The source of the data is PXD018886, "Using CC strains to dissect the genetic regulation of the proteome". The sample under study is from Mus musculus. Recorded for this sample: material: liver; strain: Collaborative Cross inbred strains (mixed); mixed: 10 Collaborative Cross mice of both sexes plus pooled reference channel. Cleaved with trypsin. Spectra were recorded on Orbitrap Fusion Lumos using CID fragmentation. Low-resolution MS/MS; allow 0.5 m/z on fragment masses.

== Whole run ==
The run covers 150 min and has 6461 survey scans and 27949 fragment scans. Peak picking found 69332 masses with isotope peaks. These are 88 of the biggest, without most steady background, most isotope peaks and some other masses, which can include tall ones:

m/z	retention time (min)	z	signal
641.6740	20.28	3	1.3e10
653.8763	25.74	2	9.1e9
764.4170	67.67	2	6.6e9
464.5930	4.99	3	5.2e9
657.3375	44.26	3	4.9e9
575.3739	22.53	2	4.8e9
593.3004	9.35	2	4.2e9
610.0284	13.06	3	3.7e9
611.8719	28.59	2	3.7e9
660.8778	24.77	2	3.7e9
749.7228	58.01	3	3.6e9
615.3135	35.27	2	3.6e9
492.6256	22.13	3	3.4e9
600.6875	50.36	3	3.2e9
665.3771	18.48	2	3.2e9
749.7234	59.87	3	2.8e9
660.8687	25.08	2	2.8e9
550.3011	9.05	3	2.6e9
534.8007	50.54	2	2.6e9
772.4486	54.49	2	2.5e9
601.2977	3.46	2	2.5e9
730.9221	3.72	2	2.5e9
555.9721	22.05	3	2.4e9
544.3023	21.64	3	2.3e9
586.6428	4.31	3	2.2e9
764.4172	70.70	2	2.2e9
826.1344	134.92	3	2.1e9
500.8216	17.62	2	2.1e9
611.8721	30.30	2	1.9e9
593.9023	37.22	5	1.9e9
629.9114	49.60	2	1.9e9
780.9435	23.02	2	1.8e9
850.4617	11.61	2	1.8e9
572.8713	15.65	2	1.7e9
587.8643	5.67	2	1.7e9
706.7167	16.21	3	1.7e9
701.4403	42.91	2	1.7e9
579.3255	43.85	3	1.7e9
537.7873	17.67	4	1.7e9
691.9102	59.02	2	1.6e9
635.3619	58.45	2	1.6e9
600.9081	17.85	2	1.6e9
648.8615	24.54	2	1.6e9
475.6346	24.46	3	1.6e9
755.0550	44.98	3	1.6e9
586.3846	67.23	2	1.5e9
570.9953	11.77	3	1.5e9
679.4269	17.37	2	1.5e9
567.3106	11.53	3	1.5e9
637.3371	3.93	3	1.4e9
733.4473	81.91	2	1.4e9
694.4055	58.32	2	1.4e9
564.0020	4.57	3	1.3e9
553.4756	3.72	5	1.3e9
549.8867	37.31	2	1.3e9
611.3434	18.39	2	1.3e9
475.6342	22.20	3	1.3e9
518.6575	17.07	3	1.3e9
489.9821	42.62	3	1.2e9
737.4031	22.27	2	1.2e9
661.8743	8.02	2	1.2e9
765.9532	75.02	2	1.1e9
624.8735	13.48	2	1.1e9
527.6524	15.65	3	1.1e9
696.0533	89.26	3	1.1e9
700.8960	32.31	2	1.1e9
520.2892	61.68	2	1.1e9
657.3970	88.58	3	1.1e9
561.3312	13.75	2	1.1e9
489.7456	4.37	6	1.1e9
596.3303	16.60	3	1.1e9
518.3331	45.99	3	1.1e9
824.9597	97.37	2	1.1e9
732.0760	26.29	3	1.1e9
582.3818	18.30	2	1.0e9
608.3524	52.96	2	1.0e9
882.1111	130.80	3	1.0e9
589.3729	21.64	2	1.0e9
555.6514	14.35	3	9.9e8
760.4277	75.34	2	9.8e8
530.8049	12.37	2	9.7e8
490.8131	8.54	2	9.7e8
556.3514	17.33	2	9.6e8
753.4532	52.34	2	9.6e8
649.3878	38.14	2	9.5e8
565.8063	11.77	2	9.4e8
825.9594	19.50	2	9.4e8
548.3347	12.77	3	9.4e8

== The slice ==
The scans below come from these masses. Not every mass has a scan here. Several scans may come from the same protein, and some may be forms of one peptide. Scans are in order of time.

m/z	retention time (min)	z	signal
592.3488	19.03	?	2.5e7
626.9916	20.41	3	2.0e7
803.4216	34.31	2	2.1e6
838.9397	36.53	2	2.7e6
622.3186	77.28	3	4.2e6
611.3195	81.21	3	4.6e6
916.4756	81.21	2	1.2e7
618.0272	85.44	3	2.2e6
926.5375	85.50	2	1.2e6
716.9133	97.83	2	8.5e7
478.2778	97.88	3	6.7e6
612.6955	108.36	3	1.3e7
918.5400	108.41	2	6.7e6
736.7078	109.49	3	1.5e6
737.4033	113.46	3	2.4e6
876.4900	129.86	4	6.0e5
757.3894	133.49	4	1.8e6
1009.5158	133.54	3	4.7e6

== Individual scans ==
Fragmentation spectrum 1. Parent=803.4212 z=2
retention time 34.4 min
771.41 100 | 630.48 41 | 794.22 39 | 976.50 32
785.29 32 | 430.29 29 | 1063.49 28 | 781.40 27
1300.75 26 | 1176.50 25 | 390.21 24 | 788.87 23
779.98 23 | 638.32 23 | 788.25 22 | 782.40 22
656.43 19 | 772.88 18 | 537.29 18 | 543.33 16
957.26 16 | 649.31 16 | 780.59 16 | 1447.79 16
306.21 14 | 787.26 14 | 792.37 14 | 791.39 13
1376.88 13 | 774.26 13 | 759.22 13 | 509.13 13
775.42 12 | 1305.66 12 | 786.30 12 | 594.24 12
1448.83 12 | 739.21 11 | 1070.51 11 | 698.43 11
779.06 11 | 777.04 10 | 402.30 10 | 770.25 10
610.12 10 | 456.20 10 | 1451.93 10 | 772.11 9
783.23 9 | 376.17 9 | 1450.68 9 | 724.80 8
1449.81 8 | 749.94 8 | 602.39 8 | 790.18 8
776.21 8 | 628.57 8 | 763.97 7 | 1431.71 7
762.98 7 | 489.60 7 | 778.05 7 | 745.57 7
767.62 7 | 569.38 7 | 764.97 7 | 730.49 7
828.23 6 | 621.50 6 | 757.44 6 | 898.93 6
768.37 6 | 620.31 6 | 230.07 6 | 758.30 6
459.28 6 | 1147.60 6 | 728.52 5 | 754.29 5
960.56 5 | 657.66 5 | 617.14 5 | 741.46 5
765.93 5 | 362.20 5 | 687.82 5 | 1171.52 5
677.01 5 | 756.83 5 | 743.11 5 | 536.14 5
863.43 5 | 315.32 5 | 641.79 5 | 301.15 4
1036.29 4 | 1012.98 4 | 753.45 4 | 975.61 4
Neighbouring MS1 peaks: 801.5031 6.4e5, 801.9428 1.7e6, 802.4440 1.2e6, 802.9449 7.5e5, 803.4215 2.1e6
Annotation: 306.21 = y2; 536.14 = y4; 649.31 = y5; 976.50 = y8; 1063.49 = y9; 1176.50 = y10; 1305.66 = y11; 301.15 = b1; 430.29 = b2; 543.33 = b3; 630.48 = b4; 1070.51 = b8; 1171.52 = b9; 1300.75 = b10; 1431.71 = b11; 402.30 = a2; 602.39 = a4; 794.22 = prec-H2O++
Proposed sequence: [+229.1629]-AELSPTELTEMR
Assignment confidence: secure

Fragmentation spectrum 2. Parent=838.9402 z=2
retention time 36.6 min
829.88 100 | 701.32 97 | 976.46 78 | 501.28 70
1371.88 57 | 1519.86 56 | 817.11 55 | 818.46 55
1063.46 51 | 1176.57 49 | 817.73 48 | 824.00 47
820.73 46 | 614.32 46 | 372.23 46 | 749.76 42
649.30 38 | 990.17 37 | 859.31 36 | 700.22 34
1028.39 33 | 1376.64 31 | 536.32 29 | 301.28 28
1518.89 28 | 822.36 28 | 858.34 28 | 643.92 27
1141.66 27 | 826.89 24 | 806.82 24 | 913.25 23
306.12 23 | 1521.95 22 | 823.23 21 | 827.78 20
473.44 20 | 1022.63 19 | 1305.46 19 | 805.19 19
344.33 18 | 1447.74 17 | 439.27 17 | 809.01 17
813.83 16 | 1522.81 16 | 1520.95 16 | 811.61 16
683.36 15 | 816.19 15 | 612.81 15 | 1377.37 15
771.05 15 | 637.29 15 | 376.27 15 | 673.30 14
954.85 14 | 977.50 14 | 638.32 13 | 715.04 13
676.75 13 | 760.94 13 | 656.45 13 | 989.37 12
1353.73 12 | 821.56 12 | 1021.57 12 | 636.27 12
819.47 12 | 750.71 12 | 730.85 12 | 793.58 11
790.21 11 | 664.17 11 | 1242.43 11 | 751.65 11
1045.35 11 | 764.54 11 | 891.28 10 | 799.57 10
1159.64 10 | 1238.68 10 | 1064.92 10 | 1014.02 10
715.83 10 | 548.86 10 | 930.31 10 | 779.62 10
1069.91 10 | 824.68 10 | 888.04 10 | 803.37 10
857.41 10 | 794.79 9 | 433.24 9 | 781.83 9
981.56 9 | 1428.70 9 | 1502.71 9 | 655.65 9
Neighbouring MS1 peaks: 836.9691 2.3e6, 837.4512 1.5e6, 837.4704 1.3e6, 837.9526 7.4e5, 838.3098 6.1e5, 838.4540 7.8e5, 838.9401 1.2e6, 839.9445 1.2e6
Relative to scan 1, the neutral mass is about 71.04 Da heavier. The peaks in common include scan 1's b1, y2, y4, y5, y8, y9 and y10. Moved by the same mass: that scan's b2 to 501.28 (b3 here), b3 to 614.32 (b4 here), b4 to 701.32 (b5 here), b8 to 1141.66 (b9 here), b11 to 1502.71 (b12 here).
Annotation: 306.12 = y2; 536.32 = y4; 649.30 = y5; 976.46 = y8; 1063.46 = y9; 1176.57 = y10; 1376.64 = y12; 301.28 = b1; 372.23 = b2; 501.28 = b3; 614.32 = b4; 701.32 = b5; 1028.39 = b8; 1141.66 = b9; 1502.71 = b12; 683.36 = b5-H2O; 1353.73 = b11-H2O; 673.30 = a5; 829.88 = prec-H2O++; 977.50 = y8 13C
Proposed sequence: [+229.1629]-AAELSPTELTEMR
Assignment confidence: secure

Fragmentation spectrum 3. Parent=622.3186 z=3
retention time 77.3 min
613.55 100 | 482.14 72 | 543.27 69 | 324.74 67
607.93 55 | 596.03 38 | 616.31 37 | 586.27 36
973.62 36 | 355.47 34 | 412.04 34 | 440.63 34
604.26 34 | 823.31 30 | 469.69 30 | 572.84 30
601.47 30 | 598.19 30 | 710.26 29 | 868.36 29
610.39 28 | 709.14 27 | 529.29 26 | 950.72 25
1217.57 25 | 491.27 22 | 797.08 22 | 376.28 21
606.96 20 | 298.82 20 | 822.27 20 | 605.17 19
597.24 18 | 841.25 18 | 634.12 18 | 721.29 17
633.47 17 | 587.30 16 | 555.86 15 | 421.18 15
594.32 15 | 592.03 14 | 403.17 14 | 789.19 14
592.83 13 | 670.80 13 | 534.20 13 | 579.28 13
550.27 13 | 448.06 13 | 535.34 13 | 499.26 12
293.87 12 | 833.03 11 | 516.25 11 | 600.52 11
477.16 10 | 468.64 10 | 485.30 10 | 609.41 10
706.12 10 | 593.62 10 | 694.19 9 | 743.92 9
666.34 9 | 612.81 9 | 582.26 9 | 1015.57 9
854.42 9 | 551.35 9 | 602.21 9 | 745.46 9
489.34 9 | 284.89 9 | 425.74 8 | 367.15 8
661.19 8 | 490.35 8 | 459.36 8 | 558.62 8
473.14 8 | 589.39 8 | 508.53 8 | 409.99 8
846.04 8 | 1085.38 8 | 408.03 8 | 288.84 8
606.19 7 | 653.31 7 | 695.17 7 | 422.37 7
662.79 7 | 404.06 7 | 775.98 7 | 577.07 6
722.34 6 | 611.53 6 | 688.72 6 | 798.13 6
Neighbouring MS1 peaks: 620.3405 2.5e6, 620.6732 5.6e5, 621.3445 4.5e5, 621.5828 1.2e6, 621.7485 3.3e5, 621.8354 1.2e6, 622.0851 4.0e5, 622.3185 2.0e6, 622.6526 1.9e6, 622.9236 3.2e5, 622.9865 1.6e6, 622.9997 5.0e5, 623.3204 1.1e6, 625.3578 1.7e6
Annotation: 448.06 = y3; 607.93 = y4; 721.29 = y5; 868.36 = y6; 1015.57 = y7; 508.53 = y7++; 558.62 = y8++; 1217.57 = y9; 609.41 = y9++; 324.74 = b3++; 499.26 = b6++; 572.84 = b7++; 846.04 = b11++; 516.25 = b2-NH3; 616.31 = prec-H2O+++; 722.34 = y5 13C
Proposed sequence: [+229.1629]-RFDTTFFLC[+57.0215]C[+57.0215]LR
Assignment confidence: secure

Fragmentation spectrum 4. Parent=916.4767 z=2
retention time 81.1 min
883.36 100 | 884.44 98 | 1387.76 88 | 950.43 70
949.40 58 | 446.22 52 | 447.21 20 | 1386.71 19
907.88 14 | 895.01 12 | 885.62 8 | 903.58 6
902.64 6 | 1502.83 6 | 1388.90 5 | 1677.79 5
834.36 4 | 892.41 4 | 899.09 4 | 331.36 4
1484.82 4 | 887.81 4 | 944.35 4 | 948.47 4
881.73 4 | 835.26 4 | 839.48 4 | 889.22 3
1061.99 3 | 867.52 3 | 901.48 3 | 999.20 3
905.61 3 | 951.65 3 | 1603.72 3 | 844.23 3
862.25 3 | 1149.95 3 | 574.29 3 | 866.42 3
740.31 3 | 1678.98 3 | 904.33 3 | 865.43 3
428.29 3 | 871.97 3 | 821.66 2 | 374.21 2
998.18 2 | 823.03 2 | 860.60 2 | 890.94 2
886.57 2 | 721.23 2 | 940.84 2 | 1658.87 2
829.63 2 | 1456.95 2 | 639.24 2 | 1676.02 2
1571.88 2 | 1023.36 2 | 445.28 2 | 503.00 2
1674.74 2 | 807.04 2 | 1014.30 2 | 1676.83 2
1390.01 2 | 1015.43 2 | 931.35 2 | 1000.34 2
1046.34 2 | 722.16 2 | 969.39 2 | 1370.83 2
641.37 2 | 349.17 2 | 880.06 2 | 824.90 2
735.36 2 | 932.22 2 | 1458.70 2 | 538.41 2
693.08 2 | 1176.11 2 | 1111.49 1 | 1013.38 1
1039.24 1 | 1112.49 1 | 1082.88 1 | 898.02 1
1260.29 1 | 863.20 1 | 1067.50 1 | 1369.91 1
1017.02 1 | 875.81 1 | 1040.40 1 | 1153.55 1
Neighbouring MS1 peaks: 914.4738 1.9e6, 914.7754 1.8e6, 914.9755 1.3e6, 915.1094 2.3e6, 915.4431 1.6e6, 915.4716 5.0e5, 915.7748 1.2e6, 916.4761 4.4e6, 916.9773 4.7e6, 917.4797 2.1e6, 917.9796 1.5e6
Annotation: 883.36 = y7; 1386.71 = y12; 446.22 = b2; 574.29 = b4; 721.23 = b5; 834.36 = b6; 949.40 = b7; 865.43 = y7-H2O; 866.42 = y7-NH3; 428.29 = b2-H2O; 447.21 = b2 13C
Proposed sequence: [+229.1629]-TN[+0.9840]GAFIDPTFYLSR
Assignment confidence: secure

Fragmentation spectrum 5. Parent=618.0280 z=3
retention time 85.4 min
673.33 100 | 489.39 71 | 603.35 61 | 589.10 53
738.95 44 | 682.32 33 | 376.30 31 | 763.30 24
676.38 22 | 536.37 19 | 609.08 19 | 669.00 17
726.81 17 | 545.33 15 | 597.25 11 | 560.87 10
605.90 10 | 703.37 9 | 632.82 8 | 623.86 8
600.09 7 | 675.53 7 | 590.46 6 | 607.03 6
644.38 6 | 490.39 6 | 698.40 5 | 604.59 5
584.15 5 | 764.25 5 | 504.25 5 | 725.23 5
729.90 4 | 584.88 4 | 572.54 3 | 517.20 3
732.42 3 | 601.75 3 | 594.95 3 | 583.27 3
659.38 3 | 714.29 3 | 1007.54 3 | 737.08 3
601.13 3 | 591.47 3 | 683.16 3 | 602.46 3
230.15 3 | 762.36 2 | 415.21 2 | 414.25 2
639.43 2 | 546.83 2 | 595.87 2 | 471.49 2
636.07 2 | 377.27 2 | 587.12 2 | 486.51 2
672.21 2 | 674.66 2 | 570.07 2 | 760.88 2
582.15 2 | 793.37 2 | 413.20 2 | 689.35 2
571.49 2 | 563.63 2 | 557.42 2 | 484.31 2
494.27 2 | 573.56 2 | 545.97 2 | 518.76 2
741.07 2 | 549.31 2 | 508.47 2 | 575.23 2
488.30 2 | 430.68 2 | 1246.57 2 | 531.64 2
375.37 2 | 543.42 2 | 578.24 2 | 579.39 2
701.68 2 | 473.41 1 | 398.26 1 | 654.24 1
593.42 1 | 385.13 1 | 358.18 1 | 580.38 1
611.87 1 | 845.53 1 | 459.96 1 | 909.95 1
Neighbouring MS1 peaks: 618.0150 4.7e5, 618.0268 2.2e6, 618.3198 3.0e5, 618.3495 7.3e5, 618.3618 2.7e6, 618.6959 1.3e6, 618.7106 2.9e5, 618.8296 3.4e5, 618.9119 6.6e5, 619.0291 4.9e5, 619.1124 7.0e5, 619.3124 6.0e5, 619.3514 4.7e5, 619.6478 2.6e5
Annotation: 376.30 = y1; 489.39 = y2; 675.53 = y4; 732.42 = y5; 545.33 = y8++; 517.20 = b3; 763.30 = b5; 1007.54 = b7; 504.25 = b7++; 560.87 = b8++; 589.10 = b9++; 632.82 = b10++; 682.32 = b11++; 738.95 = b12++; 536.37 = y8-H2O++; 673.33 = b11-H2O++; 377.27 = y1 13C; 490.39 = y2 13C; 764.25 = b5 13C
Proposed sequence: [+229.1629]-GTEVFPM[+15.9949]LGSVLK[+229.1629]
Assignment confidence: secure

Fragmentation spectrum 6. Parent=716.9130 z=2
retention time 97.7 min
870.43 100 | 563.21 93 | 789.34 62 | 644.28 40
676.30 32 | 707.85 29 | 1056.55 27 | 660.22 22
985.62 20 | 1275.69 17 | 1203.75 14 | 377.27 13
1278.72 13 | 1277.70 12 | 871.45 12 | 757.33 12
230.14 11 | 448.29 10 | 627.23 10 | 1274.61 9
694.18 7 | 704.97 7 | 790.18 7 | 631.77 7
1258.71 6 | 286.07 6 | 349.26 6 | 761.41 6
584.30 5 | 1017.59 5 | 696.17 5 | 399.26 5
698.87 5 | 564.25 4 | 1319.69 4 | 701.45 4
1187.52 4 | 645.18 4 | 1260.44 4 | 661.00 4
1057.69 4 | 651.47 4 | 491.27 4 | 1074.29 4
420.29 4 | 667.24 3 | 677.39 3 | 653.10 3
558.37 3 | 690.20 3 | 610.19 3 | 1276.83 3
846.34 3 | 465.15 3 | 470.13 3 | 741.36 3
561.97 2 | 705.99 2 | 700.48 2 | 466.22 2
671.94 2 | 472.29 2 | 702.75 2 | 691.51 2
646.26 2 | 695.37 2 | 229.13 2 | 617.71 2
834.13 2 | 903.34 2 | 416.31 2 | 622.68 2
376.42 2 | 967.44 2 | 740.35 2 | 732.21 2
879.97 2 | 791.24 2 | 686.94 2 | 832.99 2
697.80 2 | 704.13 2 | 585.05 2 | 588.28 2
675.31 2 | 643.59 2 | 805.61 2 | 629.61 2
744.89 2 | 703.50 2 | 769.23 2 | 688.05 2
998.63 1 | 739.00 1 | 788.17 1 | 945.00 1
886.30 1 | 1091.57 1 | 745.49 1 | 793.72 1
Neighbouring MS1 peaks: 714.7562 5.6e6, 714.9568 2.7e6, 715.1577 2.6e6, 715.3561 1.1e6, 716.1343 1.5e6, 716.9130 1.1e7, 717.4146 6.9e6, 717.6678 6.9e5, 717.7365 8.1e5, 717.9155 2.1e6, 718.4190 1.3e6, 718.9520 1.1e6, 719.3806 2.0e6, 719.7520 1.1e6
Annotation: 644.28 = y6; 757.33 = y7; 870.43 = y8; 985.62 = y9; 1056.55 = y10; 377.27 = b1; 448.29 = b2; 563.21 = b3; 676.30 = b4; 789.34 = b5; 1017.59 = b7; 1187.52 = b9; 1258.71 = b10; 229.13 = y2-NH3; 399.26 = y4-NH3; 627.23 = y6-NH3; 349.26 = a1; 420.29 = a2; 761.41 = a5; 707.85 = prec-H2O++; 564.25 = b3 13C; 645.18 = y6 13C; 677.39 = b4 13C; 790.18 = b5 13C; 871.45 = y8 13C; 1057.69 = y10 13C
Proposed sequence: [+229.1629]-FADLIPMGLAR
Assignment confidence: secure

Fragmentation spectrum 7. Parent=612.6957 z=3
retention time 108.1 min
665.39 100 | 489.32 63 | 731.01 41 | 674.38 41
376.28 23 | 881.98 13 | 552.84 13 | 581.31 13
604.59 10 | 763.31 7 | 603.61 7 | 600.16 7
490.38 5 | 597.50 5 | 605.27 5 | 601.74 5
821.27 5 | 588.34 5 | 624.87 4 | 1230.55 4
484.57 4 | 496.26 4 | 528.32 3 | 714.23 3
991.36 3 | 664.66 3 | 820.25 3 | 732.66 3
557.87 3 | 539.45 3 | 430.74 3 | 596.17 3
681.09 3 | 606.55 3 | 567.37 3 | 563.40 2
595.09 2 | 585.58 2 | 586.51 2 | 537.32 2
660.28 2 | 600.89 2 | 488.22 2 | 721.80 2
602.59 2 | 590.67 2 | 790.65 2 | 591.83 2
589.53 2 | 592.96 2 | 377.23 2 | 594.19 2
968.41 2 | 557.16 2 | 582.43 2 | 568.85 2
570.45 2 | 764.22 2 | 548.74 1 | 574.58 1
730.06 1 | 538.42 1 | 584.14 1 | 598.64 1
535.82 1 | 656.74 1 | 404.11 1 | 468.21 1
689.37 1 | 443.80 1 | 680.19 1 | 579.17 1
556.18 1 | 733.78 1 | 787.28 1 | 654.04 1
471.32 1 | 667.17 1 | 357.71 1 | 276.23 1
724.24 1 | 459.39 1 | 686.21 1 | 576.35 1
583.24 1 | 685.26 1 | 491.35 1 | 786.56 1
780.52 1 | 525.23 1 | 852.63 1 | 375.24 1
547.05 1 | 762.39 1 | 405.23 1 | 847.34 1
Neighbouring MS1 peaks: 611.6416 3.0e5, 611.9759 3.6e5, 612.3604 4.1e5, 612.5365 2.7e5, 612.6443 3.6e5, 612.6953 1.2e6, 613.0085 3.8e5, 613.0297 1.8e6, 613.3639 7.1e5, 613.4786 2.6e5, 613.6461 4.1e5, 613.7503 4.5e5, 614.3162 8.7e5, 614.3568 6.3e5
Against scan 5, the neutral mass is about 16.00 Da lighter. Recurring here: scan 5's b5, y1 and y2. Moved by the same mass, divided by the ion's charge: that scan's b7 to 991.36, b7++ to 496.26, b8++ to 552.84, b9++ to 581.31, b10++ to 624.87.
Annotation: 376.28 = y1; 489.32 = y2; 588.34 = y3; 537.32 = y8++; 660.28 = y10++; 763.31 = b5; 430.74 = b6++; 991.36 = b7; 496.26 = b7++; 552.84 = b8++; 581.31 = b9++; 624.87 = b10++; 674.38 = b11++; 731.01 = b12++; 528.32 = y8-H2O++; 601.74 = y9-H2O++; 1230.55 = b10-H2O; 665.39 = b11-H2O++; 377.23 = y1 13C; 490.38 = y2 13C; 589.53 = y3 13C; 764.22 = b5 13C
Proposed sequence: [+229.1629]-GTEVFPMLGSVLK[+229.1629]
Assignment confidence: secure

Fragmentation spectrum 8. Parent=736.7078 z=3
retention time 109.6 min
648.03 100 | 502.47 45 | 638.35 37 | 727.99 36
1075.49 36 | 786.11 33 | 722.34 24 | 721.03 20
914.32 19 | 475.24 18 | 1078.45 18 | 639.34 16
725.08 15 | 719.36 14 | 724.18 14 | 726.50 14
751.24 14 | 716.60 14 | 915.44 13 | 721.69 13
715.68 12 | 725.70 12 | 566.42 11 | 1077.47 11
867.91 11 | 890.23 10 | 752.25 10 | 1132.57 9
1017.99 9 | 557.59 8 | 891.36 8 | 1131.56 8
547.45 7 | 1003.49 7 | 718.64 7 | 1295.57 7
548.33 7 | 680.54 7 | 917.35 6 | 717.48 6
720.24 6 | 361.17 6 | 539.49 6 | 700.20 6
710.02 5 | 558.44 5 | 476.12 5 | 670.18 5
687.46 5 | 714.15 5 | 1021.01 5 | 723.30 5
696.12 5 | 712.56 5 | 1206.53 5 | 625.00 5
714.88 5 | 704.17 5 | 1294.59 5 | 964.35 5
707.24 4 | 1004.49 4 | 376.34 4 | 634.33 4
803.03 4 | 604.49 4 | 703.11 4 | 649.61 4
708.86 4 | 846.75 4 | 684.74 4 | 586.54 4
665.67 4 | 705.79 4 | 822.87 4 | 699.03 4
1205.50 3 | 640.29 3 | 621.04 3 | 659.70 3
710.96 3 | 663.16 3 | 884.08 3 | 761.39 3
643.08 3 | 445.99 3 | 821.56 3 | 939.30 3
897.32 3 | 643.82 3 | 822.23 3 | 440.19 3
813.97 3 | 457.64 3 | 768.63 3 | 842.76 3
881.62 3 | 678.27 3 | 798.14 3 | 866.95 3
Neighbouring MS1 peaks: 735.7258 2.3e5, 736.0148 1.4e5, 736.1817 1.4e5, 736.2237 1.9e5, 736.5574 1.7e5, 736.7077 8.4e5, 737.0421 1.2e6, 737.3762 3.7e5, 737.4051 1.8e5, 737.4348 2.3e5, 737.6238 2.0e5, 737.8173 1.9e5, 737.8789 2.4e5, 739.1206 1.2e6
Annotation: 361.17 = y2; 475.24 = y3; 638.35 = y4; 751.24 = y5; 914.32 = y6; 1077.47 = y7; 1205.50 = y8; 547.45 = b3; 719.36 = b5; 890.23 = b7; 1003.49 = b8; 502.47 = b8++; 1131.56 = b9; 566.42 = b9++; 1294.59 = b10; 648.03 = b10++; 786.11 = b12++; 867.91 = b13++; 1017.99 = b15++; 476.12 = y3 13C; 639.34 = y4 13C; 720.24 = b5 13C; 915.44 = y6 13C; 1004.49 = b8 13C
Proposed sequence: [+229.1629]-FGIGDGNLQYYLYNWR
Assignment confidence: secure

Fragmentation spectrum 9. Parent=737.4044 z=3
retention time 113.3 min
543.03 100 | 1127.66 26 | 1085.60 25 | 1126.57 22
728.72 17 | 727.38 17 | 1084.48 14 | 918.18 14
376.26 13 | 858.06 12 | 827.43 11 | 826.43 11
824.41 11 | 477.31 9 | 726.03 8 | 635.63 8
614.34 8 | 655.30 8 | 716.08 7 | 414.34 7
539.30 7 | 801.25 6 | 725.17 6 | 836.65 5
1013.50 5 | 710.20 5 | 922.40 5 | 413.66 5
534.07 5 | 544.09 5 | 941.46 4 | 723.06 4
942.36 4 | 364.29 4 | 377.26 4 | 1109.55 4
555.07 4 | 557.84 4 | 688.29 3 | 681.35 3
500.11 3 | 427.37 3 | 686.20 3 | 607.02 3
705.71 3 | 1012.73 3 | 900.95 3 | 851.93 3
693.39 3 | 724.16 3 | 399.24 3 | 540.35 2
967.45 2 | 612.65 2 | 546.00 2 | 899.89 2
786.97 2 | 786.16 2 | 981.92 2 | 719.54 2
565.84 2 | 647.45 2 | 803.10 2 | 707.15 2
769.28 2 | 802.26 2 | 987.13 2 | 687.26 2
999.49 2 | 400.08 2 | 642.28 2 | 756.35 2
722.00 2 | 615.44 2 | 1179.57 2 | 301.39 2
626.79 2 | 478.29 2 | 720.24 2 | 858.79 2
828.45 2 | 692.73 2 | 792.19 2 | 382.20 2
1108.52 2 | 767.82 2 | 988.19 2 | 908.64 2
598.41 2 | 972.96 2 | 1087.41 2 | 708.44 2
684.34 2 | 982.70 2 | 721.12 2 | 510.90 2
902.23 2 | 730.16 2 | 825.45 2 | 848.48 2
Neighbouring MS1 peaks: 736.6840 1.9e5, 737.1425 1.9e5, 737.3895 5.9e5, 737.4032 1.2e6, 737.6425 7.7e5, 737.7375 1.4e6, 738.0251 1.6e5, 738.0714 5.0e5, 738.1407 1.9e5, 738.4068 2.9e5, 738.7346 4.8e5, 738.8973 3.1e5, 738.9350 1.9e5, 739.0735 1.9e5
Annotation: 376.26 = y1; 539.30 = y2; 686.20 = y3; 801.25 = y4; 1084.48 = y6; 543.03 = y6++; 635.63 = y8++; 692.73 = y9++; 614.34 = b4; 727.38 = b5; 826.43 = b6; 941.46 = b7; 1126.57 = b9; 918.18 = b14++; 827.43 = b13-H2O++; 377.26 = y1 13C; 540.35 = y2 13C; 615.44 = b4 13C; 802.26 = y4 13C
Proposed sequence: [+229.1629]-SILALVDGQPWDM[+15.9949]YK[+229.1629]
Assignment confidence: secure

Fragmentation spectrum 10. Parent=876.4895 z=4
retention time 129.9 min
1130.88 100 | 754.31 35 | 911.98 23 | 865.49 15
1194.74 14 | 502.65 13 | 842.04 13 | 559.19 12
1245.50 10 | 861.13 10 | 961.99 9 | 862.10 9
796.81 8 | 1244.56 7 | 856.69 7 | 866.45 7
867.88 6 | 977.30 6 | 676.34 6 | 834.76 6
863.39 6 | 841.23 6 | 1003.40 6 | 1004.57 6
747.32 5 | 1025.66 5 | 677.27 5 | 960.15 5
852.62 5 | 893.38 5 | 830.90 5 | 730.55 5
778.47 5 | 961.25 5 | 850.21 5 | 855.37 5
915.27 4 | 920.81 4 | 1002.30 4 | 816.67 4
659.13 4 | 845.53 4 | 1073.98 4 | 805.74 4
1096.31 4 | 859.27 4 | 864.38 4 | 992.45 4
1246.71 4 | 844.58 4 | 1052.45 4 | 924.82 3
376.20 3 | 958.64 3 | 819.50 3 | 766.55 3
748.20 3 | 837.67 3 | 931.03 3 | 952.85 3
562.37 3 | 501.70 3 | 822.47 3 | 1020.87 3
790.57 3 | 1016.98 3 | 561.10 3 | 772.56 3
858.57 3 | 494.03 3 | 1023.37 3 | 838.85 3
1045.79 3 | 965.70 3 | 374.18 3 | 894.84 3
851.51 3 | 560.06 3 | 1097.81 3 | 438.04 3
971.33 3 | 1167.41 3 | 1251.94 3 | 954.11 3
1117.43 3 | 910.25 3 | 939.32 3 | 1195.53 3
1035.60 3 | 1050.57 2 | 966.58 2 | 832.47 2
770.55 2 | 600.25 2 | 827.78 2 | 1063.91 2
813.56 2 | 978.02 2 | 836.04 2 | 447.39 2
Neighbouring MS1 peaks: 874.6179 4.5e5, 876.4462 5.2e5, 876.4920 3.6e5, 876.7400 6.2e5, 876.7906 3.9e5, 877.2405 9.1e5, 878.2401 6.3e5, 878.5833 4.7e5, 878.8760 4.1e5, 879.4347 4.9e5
Annotation: 778.47 = y7; 911.98 = y17++; 676.34 = b4; 747.32 = b5; 1003.40 = b7; 502.65 = b7++; 559.19 = b8++; 1244.56 = b9; 748.20 = b5 13C
Proposed sequence: [+229.1629]-LFADAQQLQPLQVYQAPLSLATVPHQALGR
Assignment confidence: favoured

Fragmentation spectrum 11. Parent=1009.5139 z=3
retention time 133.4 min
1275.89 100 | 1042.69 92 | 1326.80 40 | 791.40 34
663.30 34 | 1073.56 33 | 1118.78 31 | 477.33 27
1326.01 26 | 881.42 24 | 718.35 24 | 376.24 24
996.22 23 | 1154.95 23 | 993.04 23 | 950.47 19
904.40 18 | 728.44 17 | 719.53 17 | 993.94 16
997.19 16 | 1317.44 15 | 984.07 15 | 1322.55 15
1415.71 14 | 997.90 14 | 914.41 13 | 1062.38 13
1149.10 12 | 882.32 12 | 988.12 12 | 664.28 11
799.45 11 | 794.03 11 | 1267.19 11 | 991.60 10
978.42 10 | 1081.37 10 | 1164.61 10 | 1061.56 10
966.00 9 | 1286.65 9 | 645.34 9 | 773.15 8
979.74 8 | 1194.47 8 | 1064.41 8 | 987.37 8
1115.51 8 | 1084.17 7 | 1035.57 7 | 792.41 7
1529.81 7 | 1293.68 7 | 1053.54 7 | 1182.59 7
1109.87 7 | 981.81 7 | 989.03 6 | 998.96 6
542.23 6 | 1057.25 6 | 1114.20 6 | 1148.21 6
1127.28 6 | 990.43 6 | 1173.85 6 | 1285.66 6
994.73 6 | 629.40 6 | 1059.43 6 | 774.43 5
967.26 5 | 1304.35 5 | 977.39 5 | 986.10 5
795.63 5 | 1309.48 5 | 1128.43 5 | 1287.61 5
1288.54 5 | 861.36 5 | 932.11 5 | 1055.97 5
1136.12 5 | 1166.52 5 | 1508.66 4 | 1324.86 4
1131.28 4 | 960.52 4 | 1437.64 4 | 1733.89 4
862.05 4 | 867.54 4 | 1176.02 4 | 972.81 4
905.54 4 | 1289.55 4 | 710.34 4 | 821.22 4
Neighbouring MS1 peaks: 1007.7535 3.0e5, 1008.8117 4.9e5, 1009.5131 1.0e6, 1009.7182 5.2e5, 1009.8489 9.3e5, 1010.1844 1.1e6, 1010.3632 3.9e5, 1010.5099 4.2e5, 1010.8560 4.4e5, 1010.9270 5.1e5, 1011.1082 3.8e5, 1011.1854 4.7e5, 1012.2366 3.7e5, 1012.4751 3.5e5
Annotation: 376.24 = y1; 477.33 = y2; 663.30 = y3; 791.40 = y4; 904.40 = y5; 1035.57 = y6; 1164.61 = y7; 1293.68 = y8; 993.04 = y14++; 542.23 = b3; 629.40 = b4; 728.44 = b5; 799.45 = b6; 914.41 = b7; 1042.69 = b8; 1286.65 = b10; 1415.71 = b11; 1529.81 = b12; 794.03 = b13++; 1733.89 = b14; 867.54 = b14++; 932.11 = b15++; 1062.38 = b17++; 1118.78 = b18++; 1182.59 = b19++; 1275.89 = b20++; 645.34 = y3-H2O; 774.43 = y4-NH3; 984.07 = y14-H2O++; 710.34 = b5-H2O; 664.28 = y3 13C; 792.41 = y4 13C; 905.54 = y5 13C; 1287.61 = b10 13C
Proposed sequence: [+229.1629]-QLASVADQPFENGFEEMIQWTK[+229.1629]
Assignment confidence: secure

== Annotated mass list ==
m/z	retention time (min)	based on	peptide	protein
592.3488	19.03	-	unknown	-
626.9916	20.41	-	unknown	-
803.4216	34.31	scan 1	[+229.1629]-AELSPTELTEMR	Mrpl39
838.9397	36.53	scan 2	[+229.1629]-AAELSPTELTEMR	Mrpl39
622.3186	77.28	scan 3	[+229.1629]-RFDTTFFLC[+57.0215]C[+57.0215]LR	Nudt19
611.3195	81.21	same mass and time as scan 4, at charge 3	[+229.1629]-TN[+0.9840]GAFIDPTFYLSR	Cyp2a4 (or a close relative)
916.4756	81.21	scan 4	[+229.1629]-TN[+0.9840]GAFIDPTFYLSR	Cyp2a4 (or a close relative)
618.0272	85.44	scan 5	[+229.1629]-GTEVFPM[+15.9949]LGSVLK[+229.1629]	Cyp2a4 (or a close relative)
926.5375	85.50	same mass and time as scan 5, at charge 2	[+229.1629]-GTEVFPM[+15.9949]LGSVLK[+229.1629]	Cyp2a4 (or a close relative)
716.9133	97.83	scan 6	[+229.1629]-FADLIPMGLAR	Cyp2a4
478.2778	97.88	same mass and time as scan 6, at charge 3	[+229.1629]-FADLIPMGLAR	Cyp2a4
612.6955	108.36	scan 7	[+229.1629]-GTEVFPMLGSVLK[+229.1629]	Cyp2a4 (or a close relative)
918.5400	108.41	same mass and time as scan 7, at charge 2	[+229.1629]-GTEVFPMLGSVLK[+229.1629]	Cyp2a4 (or a close relative)
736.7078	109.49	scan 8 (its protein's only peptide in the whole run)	[+229.1629]-FGIGDGNLQYYLYNWR	Nmt2 (rests on one peptide)
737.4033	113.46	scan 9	[+229.1629]-SILALVDGQPWDM[+15.9949]YK[+229.1629]	Mrpl39
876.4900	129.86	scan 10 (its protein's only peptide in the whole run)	[+229.1629]-LFADAQQLQPLQVYQAPLSLATVPHQALGR (uncertain)	Hdac5, if the peptide is right (rests on one peptide)
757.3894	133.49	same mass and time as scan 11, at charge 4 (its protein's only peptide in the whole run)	[+229.1629]-QLASVADQPFENGFEEMIQWTK[+229.1629]	Mrps31 (rests on one peptide)
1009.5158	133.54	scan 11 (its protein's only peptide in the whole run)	[+229.1629]-QLASVADQPFENGFEEMIQWTK[+229.1629]	Mrps31 (rests on one peptide)

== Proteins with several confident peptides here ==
- Scans 1, 2 and 9: 3 peptides of Large ribosomal subunit protein mL39 (Mrpl39, Q9JKF7). These scans cover residues 29-41 and 100-114 of its 336 residues.
- Scans 4, 5, 6 and 7: 3 peptides of Cytochrome P450 2A4 (Cyp2a4, P15392). These scans cover residues 163-176, 362-372 and 388-400 of its 494 residues. 2 of the peptides could also come from a close relative.